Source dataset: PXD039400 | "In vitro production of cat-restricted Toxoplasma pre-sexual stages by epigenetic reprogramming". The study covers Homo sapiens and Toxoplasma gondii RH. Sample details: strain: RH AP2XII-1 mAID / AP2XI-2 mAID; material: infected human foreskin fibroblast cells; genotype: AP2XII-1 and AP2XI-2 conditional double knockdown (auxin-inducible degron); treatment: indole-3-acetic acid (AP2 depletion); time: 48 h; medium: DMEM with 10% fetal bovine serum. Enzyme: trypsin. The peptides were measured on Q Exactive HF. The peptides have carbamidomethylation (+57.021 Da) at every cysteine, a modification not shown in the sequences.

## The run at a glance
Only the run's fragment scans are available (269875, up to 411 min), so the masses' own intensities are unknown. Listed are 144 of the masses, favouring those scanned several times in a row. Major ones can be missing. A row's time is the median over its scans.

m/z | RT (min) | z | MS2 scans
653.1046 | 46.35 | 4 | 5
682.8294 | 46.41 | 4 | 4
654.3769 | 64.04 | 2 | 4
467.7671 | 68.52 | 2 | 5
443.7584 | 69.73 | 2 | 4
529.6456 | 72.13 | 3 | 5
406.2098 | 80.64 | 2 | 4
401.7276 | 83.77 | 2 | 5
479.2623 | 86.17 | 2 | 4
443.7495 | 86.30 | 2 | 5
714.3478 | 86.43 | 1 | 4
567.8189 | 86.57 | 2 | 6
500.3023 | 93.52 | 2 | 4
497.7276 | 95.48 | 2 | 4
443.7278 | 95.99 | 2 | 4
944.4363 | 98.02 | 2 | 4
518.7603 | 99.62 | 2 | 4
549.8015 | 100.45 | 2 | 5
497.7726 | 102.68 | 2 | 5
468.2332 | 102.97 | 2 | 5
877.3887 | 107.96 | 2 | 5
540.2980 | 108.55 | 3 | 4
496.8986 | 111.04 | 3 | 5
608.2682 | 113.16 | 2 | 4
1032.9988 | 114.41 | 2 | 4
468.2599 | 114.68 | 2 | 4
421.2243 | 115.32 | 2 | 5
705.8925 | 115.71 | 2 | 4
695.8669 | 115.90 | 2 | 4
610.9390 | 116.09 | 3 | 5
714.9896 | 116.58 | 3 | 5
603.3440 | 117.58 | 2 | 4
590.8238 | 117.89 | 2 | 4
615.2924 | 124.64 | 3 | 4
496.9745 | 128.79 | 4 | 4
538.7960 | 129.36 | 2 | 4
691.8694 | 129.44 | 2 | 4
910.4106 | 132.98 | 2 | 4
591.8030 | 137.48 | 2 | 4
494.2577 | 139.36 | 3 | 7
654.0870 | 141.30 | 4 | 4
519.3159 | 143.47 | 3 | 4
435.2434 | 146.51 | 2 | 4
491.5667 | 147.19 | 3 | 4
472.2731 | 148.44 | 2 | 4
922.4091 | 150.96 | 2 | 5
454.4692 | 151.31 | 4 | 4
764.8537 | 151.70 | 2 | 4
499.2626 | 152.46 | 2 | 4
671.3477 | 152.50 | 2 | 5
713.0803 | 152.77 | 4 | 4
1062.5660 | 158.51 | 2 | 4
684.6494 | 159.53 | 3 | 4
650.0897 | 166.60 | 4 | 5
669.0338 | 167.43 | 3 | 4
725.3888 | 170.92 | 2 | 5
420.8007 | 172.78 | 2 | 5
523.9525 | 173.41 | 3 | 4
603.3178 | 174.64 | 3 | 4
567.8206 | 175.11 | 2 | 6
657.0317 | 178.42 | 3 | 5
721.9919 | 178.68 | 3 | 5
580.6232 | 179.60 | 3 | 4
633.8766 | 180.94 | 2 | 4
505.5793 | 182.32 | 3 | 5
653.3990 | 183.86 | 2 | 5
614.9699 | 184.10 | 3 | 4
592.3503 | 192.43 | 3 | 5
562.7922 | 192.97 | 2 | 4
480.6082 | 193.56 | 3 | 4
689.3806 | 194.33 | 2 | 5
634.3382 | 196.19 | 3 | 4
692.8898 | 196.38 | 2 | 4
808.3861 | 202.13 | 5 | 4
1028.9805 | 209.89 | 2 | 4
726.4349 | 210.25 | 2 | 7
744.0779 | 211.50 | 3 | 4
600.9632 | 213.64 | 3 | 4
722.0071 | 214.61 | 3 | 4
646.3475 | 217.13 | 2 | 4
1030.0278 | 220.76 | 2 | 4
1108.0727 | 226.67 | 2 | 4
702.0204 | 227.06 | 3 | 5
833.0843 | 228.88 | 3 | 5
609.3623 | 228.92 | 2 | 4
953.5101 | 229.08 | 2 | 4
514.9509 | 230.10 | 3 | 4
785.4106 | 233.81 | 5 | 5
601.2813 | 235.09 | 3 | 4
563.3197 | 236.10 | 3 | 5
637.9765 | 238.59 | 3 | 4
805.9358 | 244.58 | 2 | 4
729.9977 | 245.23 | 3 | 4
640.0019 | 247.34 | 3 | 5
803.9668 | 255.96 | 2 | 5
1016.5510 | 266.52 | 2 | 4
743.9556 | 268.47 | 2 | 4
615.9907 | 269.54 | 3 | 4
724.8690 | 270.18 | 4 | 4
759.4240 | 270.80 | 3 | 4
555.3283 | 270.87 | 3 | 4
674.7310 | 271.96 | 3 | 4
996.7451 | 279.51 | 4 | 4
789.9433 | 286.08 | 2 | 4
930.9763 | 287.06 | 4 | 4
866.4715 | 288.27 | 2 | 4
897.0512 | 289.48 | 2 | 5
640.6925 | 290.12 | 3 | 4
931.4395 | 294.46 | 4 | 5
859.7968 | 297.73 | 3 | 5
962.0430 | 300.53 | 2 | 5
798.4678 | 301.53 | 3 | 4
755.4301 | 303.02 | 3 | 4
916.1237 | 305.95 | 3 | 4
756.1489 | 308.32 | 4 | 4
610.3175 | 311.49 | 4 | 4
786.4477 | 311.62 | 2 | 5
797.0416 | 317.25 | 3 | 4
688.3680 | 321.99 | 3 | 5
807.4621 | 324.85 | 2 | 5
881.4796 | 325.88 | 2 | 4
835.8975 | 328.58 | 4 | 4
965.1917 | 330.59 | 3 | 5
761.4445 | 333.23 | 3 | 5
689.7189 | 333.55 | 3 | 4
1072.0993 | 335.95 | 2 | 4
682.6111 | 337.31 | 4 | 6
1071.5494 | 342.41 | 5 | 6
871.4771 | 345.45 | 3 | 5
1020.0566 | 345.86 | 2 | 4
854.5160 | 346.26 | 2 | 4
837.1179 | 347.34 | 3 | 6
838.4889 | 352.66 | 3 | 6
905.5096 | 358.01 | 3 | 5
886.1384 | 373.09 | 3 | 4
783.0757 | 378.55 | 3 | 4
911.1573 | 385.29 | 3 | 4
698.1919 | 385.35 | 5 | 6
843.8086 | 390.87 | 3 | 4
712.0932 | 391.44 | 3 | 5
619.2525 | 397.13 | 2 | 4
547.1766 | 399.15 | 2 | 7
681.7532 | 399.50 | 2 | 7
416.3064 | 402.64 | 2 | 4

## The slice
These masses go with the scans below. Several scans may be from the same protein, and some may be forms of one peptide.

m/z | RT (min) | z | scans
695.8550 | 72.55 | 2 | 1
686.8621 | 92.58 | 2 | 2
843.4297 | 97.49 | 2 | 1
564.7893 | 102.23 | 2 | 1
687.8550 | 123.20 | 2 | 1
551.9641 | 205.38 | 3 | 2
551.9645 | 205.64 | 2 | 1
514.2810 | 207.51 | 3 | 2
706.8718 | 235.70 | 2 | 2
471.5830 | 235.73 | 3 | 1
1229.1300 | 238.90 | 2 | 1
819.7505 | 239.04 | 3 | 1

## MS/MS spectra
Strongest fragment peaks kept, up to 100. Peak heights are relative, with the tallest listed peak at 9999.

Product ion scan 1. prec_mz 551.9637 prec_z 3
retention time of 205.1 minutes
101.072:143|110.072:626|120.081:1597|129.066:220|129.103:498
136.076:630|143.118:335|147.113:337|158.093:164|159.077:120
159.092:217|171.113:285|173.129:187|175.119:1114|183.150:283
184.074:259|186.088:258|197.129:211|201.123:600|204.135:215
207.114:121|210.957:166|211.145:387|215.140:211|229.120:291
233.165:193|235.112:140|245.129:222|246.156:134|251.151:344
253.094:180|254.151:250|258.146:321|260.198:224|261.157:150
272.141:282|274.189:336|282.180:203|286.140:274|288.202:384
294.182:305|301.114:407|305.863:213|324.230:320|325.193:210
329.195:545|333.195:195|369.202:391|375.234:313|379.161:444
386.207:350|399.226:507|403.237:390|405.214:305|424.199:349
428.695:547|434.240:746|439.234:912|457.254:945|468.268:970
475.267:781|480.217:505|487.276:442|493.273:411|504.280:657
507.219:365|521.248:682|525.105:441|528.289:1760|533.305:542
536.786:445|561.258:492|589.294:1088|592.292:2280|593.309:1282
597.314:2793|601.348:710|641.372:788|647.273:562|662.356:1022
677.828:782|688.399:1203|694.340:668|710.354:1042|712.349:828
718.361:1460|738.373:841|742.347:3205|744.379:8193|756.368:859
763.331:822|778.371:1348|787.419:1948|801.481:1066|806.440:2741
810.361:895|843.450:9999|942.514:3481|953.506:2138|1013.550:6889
Peak identities: [(175.119, "y1 +R"), (369.202, "y3 +HG"), (468.268, "y4 +V"), (597.314, "y5 +E"), (744.379, "y6 +F"), (843.450, "y7 +V"), (942.514, "y8 +V"), (1013.550, "y9 +A"), (129.066, "b2 +GA"), (186.088, "b3 +G"), (662.356, "y12-NH3^2"), (101.072, "a2"), (158.093, "a3"), (143.118, "internal VA-CO"), (171.113, "internal VA"), (201.123, "internal DL-CO"), (229.120, "internal DL"), (301.114, "internal GQD"), (399.226, "internal DLVA"), (110.072, "H immonium"), (120.081, "F immonium")]
Candidate: GAGQDLVAVVFEVHGR (99%)
Source protein: Acylphosphatase (BN1205_075510, B9PKZ0, Toxoplasma gondii)

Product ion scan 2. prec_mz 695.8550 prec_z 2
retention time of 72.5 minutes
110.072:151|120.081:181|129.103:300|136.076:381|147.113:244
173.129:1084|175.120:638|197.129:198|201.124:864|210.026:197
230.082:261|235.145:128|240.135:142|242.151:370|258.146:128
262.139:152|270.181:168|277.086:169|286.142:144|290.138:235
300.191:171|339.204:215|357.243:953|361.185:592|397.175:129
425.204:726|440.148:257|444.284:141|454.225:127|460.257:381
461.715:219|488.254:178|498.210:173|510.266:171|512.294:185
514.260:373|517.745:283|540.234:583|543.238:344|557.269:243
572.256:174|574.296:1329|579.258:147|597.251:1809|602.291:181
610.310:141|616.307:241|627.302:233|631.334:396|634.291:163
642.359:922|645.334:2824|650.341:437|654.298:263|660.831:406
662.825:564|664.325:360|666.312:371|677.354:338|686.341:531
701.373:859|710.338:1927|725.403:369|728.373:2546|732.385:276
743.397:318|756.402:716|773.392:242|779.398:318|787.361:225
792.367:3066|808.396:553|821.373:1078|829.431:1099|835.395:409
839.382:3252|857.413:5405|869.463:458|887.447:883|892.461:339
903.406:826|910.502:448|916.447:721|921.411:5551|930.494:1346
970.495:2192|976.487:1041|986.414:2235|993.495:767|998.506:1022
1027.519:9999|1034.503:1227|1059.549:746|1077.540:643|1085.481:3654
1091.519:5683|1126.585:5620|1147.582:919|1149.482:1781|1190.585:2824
Peak identities: [(175.120, "y1 +R"), (361.185, "y3 +AD"), (460.257, "y4 +V"), (574.296, "y5 +N"), (645.334, "y6 +A"), (792.367, "y7 +M[+15.9949]"), (921.411, "y8 +E"), (1034.503, "y9 +L"), (1091.519, "y10 +G"), (1190.585, "y11 +V"), (201.124, "b2 +SI"), (300.191, "b3 +V"), (557.269, "y5-NH3"), (857.413, "y8-CH4SO"), (903.406, "y8-H2O"), (970.495, "y9-CH4SO"), (1027.519, "y10-CH4SO"), (1126.585, "y11-CH4SO"), (339.204, "b4-H2O"), (728.373, "b7-H2O"), (173.129, "a2"), (270.181, "internal IVG"), (286.142, "internal VAD")]
Candidate: SIVGLEM[+15.9949]ANVADR (99%)
Source protein: Putative ClpB (TGRH88_005800, A0A7J6KGD7, Toxoplasma gondii)
Likely co-fragmented peptide: AAVYM[+15.9949]ELGDYDK (2+), giving y1 147.113, b3 242.151, y2 262.139, y3 425.204, y4 540.234, y5 597.251, y6 710.338, y7 839.382, y8 986.414, y9 1149.482

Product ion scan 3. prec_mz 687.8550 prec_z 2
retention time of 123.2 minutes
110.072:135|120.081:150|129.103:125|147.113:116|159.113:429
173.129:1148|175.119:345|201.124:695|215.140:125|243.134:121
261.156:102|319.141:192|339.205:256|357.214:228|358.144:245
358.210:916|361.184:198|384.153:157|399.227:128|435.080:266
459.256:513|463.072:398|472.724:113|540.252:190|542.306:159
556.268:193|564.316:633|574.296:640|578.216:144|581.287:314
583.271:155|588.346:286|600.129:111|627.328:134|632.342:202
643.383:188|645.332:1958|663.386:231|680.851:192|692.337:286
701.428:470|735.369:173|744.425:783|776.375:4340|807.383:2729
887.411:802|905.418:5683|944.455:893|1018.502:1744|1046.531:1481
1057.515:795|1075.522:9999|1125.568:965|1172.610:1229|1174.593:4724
Compared with scan 2, the neutral mass is about 16.00 Da lighter. Shared peaks include scan 2's b2, y1, y3, y5 and y6. Moved by the same mass: scan 2's y7 to 776.375, y8 to 905.418, y9 to 1018.502, y10 to 1075.522, y11 to 1174.593.
Peak identities: [(175.119, "y1 +R"), (361.184, "y3 +AD"), (574.296, "y5 +NV"), (645.332, "y6 +A"), (776.375, "y7 +M"), (905.418, "y8 +E"), (1018.502, "y9 +L"), (1075.522, "y10 +G"), (1174.593, "y11 +V"), (201.124, "b2 +SI"), (357.214, "b4 +VG"), (627.328, "y6-H2O"), (887.411, "y8-H2O"), (1057.515, "y10-H2O"), (339.205, "b4-H2O"), (173.129, "a2"), (215.140, "internal LE-CO"), (243.134, "internal LE"), (399.227, "internal VGLE")]
Candidate: SIVGLEMANVADR (99%)
Source protein: Putative ClpB (TGRH88_005800, A0A7J6KGD7, Toxoplasma gondii)

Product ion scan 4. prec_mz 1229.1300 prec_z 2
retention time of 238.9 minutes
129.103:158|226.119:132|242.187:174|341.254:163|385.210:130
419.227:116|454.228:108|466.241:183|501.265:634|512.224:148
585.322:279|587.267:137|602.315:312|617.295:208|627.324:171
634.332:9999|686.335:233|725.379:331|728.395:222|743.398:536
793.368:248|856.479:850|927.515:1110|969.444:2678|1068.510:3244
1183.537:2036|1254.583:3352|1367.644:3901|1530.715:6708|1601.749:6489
Peak identities: [(466.241, "y4"), (634.332, "y6 +PA"), (969.444, "y9 +GYD"), (1068.510, "y10 +V"), (1183.537, "y11 +D"), (1254.583, "y12 +A"), (1367.644, "y13 +L"), (1530.715, "y14 +Y"), (1601.749, "y15 +A"), (242.187, "b2 +LK"), (341.254, "b3 +V"), (585.322, "b5 +ED"), (743.398, "b7 +SA"), (856.479, "b8 +L"), (927.515, "b9 +A"), (725.379, "b7-H2O"), (419.227, "internal ALAY")]
Candidate: LKVEDSALAYLADVGYDPAYGAR (99%)
Source protein: Putative ClpB (TGRH88_005800, A0A7J6KGD7, Toxoplasma gondii)

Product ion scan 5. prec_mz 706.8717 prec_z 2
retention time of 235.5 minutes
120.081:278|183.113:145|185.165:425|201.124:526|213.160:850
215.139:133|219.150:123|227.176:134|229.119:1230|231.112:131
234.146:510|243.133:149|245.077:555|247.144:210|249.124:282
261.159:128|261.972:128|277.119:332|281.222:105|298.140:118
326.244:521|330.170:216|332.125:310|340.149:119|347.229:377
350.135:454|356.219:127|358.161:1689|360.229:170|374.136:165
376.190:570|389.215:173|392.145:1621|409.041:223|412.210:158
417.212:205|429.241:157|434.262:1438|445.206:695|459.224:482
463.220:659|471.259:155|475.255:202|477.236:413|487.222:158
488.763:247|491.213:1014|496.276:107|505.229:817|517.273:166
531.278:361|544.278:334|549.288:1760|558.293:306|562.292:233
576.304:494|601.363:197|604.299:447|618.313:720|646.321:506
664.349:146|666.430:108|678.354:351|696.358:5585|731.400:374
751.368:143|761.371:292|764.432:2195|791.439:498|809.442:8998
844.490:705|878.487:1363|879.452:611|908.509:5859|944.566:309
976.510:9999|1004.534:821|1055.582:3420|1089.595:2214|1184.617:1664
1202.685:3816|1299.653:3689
Peak identities: [(234.146, "y2 +SK"), (347.229, "y3 +L"), (434.262, "y4 +S"), (549.288, "y5 +D"), (696.358, "y6 +F"), (809.442, "y7 +I"), (908.509, "y8 +V"), (1055.582, "y9 +F"), (1184.617, "y10 +E"), (1299.653, "y11 +D"), (229.119, "b2 +ID"), (358.161, "b3 +E"), (505.229, "b4 +F"), (604.299, "b5 +V"), (531.278, "y5-H2O"), (340.149, "b3-H2O"), (487.222, "b4-H2O"), (201.124, "a2"), (330.170, "a3"), (477.236, "a4"), (576.304, "a5"), (185.165, "internal VI-CO"), (213.160, "internal VI"), (219.150, "internal FV-CO"), (245.077, "internal DE"), (247.144, "internal FV"), (249.124, "internal EF-CO"), (261.159, "internal IF"), (277.119, "internal EF"), (332.125, "internal FDS-H2O"), (350.135, "internal FDS"), (360.229, "internal FVI"), (374.136, "internal DEF-H2O"), (376.190, "internal EFV"), (392.145, "internal DEF"), (463.220, "internal IFDS"), (475.255, "internal VIFD"), (491.213, "internal DEFV"), (120.081, "F immonium")]
Candidate: IDEFVIFDSLSK (99%)
Source protein: Putative ClpB (TGRH88_005800, A0A7J6KGD7, Toxoplasma gondii)
Likely co-fragmented peptide: EIILVLLTQGGGAK (2+), giving b2 243.133, b3 356.219, y5 389.215, y6 517.273, y9 844.490

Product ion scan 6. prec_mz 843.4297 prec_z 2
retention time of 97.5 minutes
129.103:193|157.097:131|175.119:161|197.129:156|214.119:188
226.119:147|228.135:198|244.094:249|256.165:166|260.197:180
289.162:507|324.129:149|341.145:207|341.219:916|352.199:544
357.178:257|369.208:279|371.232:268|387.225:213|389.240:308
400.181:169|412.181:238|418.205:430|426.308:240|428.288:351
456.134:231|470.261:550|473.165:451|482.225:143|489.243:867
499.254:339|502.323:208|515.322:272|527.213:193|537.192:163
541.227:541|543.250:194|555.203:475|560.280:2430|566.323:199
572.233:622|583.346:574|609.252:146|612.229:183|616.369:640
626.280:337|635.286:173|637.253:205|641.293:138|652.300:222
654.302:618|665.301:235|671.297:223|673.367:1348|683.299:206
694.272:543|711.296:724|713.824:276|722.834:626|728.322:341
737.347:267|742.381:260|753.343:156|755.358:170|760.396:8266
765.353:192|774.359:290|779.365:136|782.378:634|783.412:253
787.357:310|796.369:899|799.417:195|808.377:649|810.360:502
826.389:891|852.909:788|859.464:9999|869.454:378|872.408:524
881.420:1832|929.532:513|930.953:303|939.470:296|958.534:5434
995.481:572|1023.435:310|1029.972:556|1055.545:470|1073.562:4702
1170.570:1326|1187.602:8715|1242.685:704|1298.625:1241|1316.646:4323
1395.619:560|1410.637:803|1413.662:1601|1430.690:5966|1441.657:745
Peak identities: [(175.119, "y1 +R"), (289.162, "y3 +GG"), (418.205, "y4 +E"), (489.243, "y5 +A"), (560.280, "y6 +A"), (673.367, "y7 +I"), (760.396, "y8 +S"), (859.464, "y9 +V"), (958.534, "y10 +V"), (1073.562, "y11 +D"), (1187.602, "y12 +N"), (1316.646, "y13 +E"), (1430.690, "y14 +N"), (157.097, "b2 +GV"), (256.165, "b3 +V"), (499.254, "b5 +NE"), (728.322, "b7 +ND"), (543.250, "y6-NH3"), (742.381, "y8-H2O"), (1055.545, "y11-H2O"), (1170.570, "y12-NH3"), (1298.625, "y13-H2O"), (1413.662, "y14-NH3"), (352.199, "b4-H2O"), (482.225, "b5-NH3"), (711.296, "b7-NH3"), (810.360, "b8-NH3"), (995.481, "b10-H2O"), (129.103, "a2"), (214.119, "internal VN"), (244.094, "internal NE"), (371.232, "internal VSIA"), (473.165, "internal NEND")]
Candidate: GVVNENDVVSIAAEGGR (99%)
Source protein: Putative ClpB (TGRH88_005800, A0A7J6KGD7, Toxoplasma gondii)

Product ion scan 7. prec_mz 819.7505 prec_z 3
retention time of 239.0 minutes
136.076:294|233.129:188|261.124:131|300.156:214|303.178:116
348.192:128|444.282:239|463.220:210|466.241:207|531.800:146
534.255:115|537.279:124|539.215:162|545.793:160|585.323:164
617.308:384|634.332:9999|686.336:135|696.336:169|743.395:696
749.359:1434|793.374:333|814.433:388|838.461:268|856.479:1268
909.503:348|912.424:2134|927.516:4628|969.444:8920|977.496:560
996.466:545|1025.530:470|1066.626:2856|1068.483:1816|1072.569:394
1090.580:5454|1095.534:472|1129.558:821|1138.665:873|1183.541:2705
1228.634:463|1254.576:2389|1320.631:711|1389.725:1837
Same neutral mass as scan 4, in a different charge state and at about the same time. The peaks in common include scan 4's b7, b8, b9, y4, y6, y9, y11 and y12.
Peak identities: [(303.178, "y3 +GAR"), (466.241, "y4 +Y"), (537.279, "y5 +A"), (634.332, "y6 +P"), (749.359, "y7 +D"), (912.424, "y8 +Y"), (969.444, "y9 +G"), (1183.541, "y11 +DV"), (1254.576, "y12 +A"), (585.323, "b5"), (743.395, "b7 +SA"), (856.479, "b8 +L"), (927.516, "b9 +A"), (1090.580, "b10 +Y"), (545.793, "b10^2"), (1389.725, "b13 +LAD"), (617.308, "y6-NH3"), (838.461, "b8-H2O"), (909.503, "b9-H2O"), (1072.569, "b10-H2O"), (300.156, "internal LAD"), (348.192, "internal LAY"), (463.220, "internal YLAD"), (136.076, "Y immonium")]
Candidate: LKVEDSALAYLADVGYDPAYGAR (99%)
Source protein: Putative ClpB (TGRH88_005800, A0A7J6KGD7, Toxoplasma gondii)

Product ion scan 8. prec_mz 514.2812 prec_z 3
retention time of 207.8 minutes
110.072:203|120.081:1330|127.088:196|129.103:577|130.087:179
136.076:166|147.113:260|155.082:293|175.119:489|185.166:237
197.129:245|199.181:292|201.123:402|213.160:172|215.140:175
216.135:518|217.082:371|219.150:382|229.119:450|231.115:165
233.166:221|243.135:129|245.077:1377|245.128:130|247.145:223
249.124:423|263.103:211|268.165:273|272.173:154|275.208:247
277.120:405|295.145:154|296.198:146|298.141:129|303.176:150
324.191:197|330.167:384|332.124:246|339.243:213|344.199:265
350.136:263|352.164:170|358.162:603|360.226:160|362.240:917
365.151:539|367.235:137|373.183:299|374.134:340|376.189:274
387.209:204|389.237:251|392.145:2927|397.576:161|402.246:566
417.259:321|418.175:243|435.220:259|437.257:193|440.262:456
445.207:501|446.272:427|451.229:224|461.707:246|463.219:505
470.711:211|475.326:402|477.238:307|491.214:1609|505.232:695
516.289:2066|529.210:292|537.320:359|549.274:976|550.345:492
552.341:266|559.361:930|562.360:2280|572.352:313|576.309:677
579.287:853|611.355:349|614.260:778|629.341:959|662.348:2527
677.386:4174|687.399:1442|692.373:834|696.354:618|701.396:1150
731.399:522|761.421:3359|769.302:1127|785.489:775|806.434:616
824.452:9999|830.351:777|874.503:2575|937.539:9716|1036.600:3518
Compared with scan 5, this peptide measures about 128.09 Da heavier. Shared peaks include that scan's b2, b3 and b4. Shifted by that mass: scan 5's y2 to 362.240 (y3 here), y3 to 475.326 (y4 here), y4 to 562.360 (y5 here), y5 to 677.386 (y6 here), y6 to 824.452 (y7 here).
Peak identities: [(147.113, "y1 +K"), (275.208, "y2 +K"), (362.240, "y3 +S"), (475.326, "y4 +L"), (562.360, "y5 +S"), (677.386, "y6 +D"), (824.452, "y7 +F"), (937.539, "y8 +I"), (1036.600, "y9 +V"), (229.119, "b2 +ID"), (358.162, "b3 +E"), (505.232, "b4 +F"), (129.103, "y1-H2O"), (130.087, "y1-NH3"), (201.123, "a2"), (330.167, "a3"), (477.238, "a4"), (185.166, "internal VI-CO"), (213.160, "internal VI"), (216.135, "internal SK"), (217.082, "internal DE-CO"), (219.150, "internal FV-CO"), (245.077, "internal DE"), (247.145, "internal FV"), (249.124, "internal EF-CO"), (263.103, "internal FD"), (277.120, "internal EF"), (332.124, "internal FDS-H2O"), (350.136, "internal FDS"), (374.134, "internal DEF-H2O"), (376.189, "internal EFV"), (392.145, "internal DEF"), (463.219, "internal IFDS"), (491.214, "internal DEFV"), (120.081, "F immonium")]
Candidate: IDEFVIFDSLSKK (99%)
Source protein: Putative ClpB (TGRH88_005800, A0A7J6KGD7, Toxoplasma gondii)

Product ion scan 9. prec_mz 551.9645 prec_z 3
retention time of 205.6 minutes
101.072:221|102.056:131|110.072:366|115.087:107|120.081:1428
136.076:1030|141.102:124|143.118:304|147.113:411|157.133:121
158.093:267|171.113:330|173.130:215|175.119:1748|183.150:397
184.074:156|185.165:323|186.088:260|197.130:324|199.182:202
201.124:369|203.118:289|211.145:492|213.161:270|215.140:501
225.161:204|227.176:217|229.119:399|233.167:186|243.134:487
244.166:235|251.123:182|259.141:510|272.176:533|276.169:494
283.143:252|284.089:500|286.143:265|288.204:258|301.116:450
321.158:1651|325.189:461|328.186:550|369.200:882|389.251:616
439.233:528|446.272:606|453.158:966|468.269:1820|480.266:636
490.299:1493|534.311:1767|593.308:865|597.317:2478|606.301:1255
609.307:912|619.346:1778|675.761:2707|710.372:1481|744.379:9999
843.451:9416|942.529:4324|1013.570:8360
The same precursor as scan 1. The peaks in common include scan 1's y1, y3, y4, y5, y6, y7, y8 and y9.
Peak identities: [(175.119, "y1 +R"), (369.200, "y3 +HG"), (468.269, "y4 +V"), (597.317, "y5 +E"), (744.379, "y6 +F"), (843.451, "y7 +V"), (942.529, "y8 +V"), (1013.570, "y9 +A"), (186.088, "b3 +GAG"), (101.072, "a2"), (158.093, "a3"), (143.118, "internal VA-CO"), (171.113, "internal VA"), (185.165, "internal LV-CO"), (201.124, "internal DL-CO"), (213.161, "internal LV"), (229.119, "internal DL"), (301.116, "internal GQD"), (328.186, "internal DLV"), (102.056, "E immonium"), (110.072, "H immonium"), (120.081, "F immonium")]
Candidate: GAGQDLVAVVFEVHGR (99%)
Source protein: Acylphosphatase (BN1205_075510, B9PKZ0, Toxoplasma gondii)

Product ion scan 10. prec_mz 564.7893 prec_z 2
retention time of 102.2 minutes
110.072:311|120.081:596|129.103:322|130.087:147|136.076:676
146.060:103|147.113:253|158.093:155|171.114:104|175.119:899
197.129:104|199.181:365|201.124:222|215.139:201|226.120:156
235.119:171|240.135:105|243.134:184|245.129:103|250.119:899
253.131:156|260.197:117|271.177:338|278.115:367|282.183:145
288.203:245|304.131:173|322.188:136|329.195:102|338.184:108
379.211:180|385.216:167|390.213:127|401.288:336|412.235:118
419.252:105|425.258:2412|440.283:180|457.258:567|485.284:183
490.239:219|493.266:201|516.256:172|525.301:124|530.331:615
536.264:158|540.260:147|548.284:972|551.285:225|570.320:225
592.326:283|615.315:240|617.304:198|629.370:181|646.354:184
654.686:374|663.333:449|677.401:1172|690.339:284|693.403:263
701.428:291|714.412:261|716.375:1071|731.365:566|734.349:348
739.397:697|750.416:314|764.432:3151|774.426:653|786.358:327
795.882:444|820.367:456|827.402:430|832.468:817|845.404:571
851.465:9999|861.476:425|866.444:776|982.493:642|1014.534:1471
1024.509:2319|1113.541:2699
Peak identities: [(175.119, "y1 +R"), (288.203, "y2 +I"), (401.288, "y3 +I"), (530.331, "y4 +E"), (677.401, "y5 +F"), (764.432, "y6 +S"), (851.465, "y7 +S"), (1014.534, "y8 +Y"), (278.115, "b2 +NY"), (158.093, "y1-NH3"), (271.177, "y2-NH3"), (250.119, "a2"), (215.139, "internal EI-CO"), (243.134, "internal EI"), (120.081, "F immonium"), (136.076, "Y immonium")]
Candidate: NYSSFEIIR (99%)
Source protein: Acylphosphatase (BN1205_075510, B9PKZ0, Toxoplasma gondii)

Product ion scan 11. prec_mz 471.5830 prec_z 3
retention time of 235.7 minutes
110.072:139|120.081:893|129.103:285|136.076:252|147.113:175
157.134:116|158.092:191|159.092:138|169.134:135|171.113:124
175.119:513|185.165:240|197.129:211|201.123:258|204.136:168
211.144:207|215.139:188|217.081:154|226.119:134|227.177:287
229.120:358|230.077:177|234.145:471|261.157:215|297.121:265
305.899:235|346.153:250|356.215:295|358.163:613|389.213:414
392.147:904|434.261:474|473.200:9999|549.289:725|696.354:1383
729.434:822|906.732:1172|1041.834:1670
The same neutral mass as scan 5, at another charge and at about the same time. The peaks in common include scan 5's b2, b3, y2, y4, y5 and y6.
Peak identities: [(147.113, "y1 +K"), (234.145, "y2 +S"), (434.261, "y4 +SL"), (549.289, "y5 +D"), (696.354, "y6 +F"), (229.120, "b2 +ID"), (358.163, "b3 +E"), (129.103, "y1-H2O"), (201.123, "a2"), (392.147, "internal DEF"), (120.081, "F immonium")]
Candidate: IDEFVIFDSLSK (99%)
Source protein: Putative ClpB (TGRH88_005800, A0A7J6KGD7, Toxoplasma gondii)

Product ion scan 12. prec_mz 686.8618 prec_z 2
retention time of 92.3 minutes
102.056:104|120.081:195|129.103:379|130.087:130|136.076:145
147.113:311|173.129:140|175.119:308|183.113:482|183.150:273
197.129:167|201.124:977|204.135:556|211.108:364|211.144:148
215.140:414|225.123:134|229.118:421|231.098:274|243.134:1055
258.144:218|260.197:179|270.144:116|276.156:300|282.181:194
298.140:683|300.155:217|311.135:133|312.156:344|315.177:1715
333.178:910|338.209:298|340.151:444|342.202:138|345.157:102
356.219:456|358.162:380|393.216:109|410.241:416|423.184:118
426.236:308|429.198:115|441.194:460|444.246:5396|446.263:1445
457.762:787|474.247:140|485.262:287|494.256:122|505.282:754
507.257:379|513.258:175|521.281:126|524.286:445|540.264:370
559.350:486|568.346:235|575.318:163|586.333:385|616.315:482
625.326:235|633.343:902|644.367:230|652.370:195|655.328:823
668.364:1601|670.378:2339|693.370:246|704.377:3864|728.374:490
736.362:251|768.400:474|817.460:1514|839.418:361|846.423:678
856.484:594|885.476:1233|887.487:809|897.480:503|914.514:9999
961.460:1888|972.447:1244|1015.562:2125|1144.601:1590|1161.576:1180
Peak identities: [(147.113, "y1 +K"), (260.197, "y2 +L"), (505.282, "y4 +NM"), (633.343, "y5 +Q"), (704.377, "y6 +A"), (817.460, "y7 +I"), (914.514, "y8 +P"), (457.762, "y8^2"), (1015.562, "y9 +T"), (1144.601, "y10 +E"), (229.118, "b2 +EV"), (358.162, "b3 +E"), (129.103, "y1-H2O"), (130.087, "y1-NH3"), (616.315, "y5-NH3"), (897.480, "y8-NH3"), (211.108, "b2-H2O"), (340.151, "b3-H2O"), (441.194, "b4-H2O"), (102.056, "a1"), (201.124, "a2"), (183.150, "internal PI-CO"), (211.144, "internal PI"), (231.098, "internal ET"), (282.181, "internal PIA"), (410.241, "internal PIAQ"), (524.286, "internal PIAQN"), (655.328, "internal PIAQNM")]
Candidate: EVETPIAQNMLK (99%)
Source protein: Putative ClpB (TGRH88_005800, A0A7J6KGD7, Toxoplasma gondii)

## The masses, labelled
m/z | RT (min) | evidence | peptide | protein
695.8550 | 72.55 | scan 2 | SIVGLEM[+15.9949]ANVADR | Putative ClpB (A0A7J6KGD7)
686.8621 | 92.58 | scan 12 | EVETPIAQNMLK | Putative ClpB (A0A7J6KGD7)
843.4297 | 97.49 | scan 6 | GVVNENDVVSIAAEGGR | Putative ClpB (A0A7J6KGD7)
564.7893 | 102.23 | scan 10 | NYSSFEIIR | Acylphosphatase (B9PKZ0)
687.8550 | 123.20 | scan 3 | SIVGLEMANVADR | Putative ClpB (A0A7J6KGD7)
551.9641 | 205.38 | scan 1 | GAGQDLVAVVFEVHGR | Acylphosphatase (B9PKZ0)
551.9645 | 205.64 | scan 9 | GAGQDLVAVVFEVHGR | Acylphosphatase (B9PKZ0)
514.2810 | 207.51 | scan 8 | IDEFVIFDSLSKK | Putative ClpB (A0A7J6KGD7)
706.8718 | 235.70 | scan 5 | IDEFVIFDSLSK | Putative ClpB (A0A7J6KGD7)
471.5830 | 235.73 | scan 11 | IDEFVIFDSLSK | Putative ClpB (A0A7J6KGD7)
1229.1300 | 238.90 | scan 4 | LKVEDSALAYLADVGYDPAYGAR | Putative ClpB (A0A7J6KGD7)
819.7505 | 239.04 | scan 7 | LKVEDSALAYLADVGYDPAYGAR | Putative ClpB (A0A7J6KGD7)

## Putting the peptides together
- Scans 1, 9 and 10: 2 peptides of Acylphosphatase (BN1205_075510, B9PKZ0, Toxoplasma gondii). These scans cover residues 12-27 and 101-109 of its 113 residues.
- Scans 2, 3, 4, 5, 6, 7, 8, 11 and 12: 6 peptides of Putative ClpB (TGRH88_005800, A0A7J6KGD7, Toxoplasma gondii). These scans cover residues 916-928, 932-944, 952-974 and 983-1011 of its 1022 residues.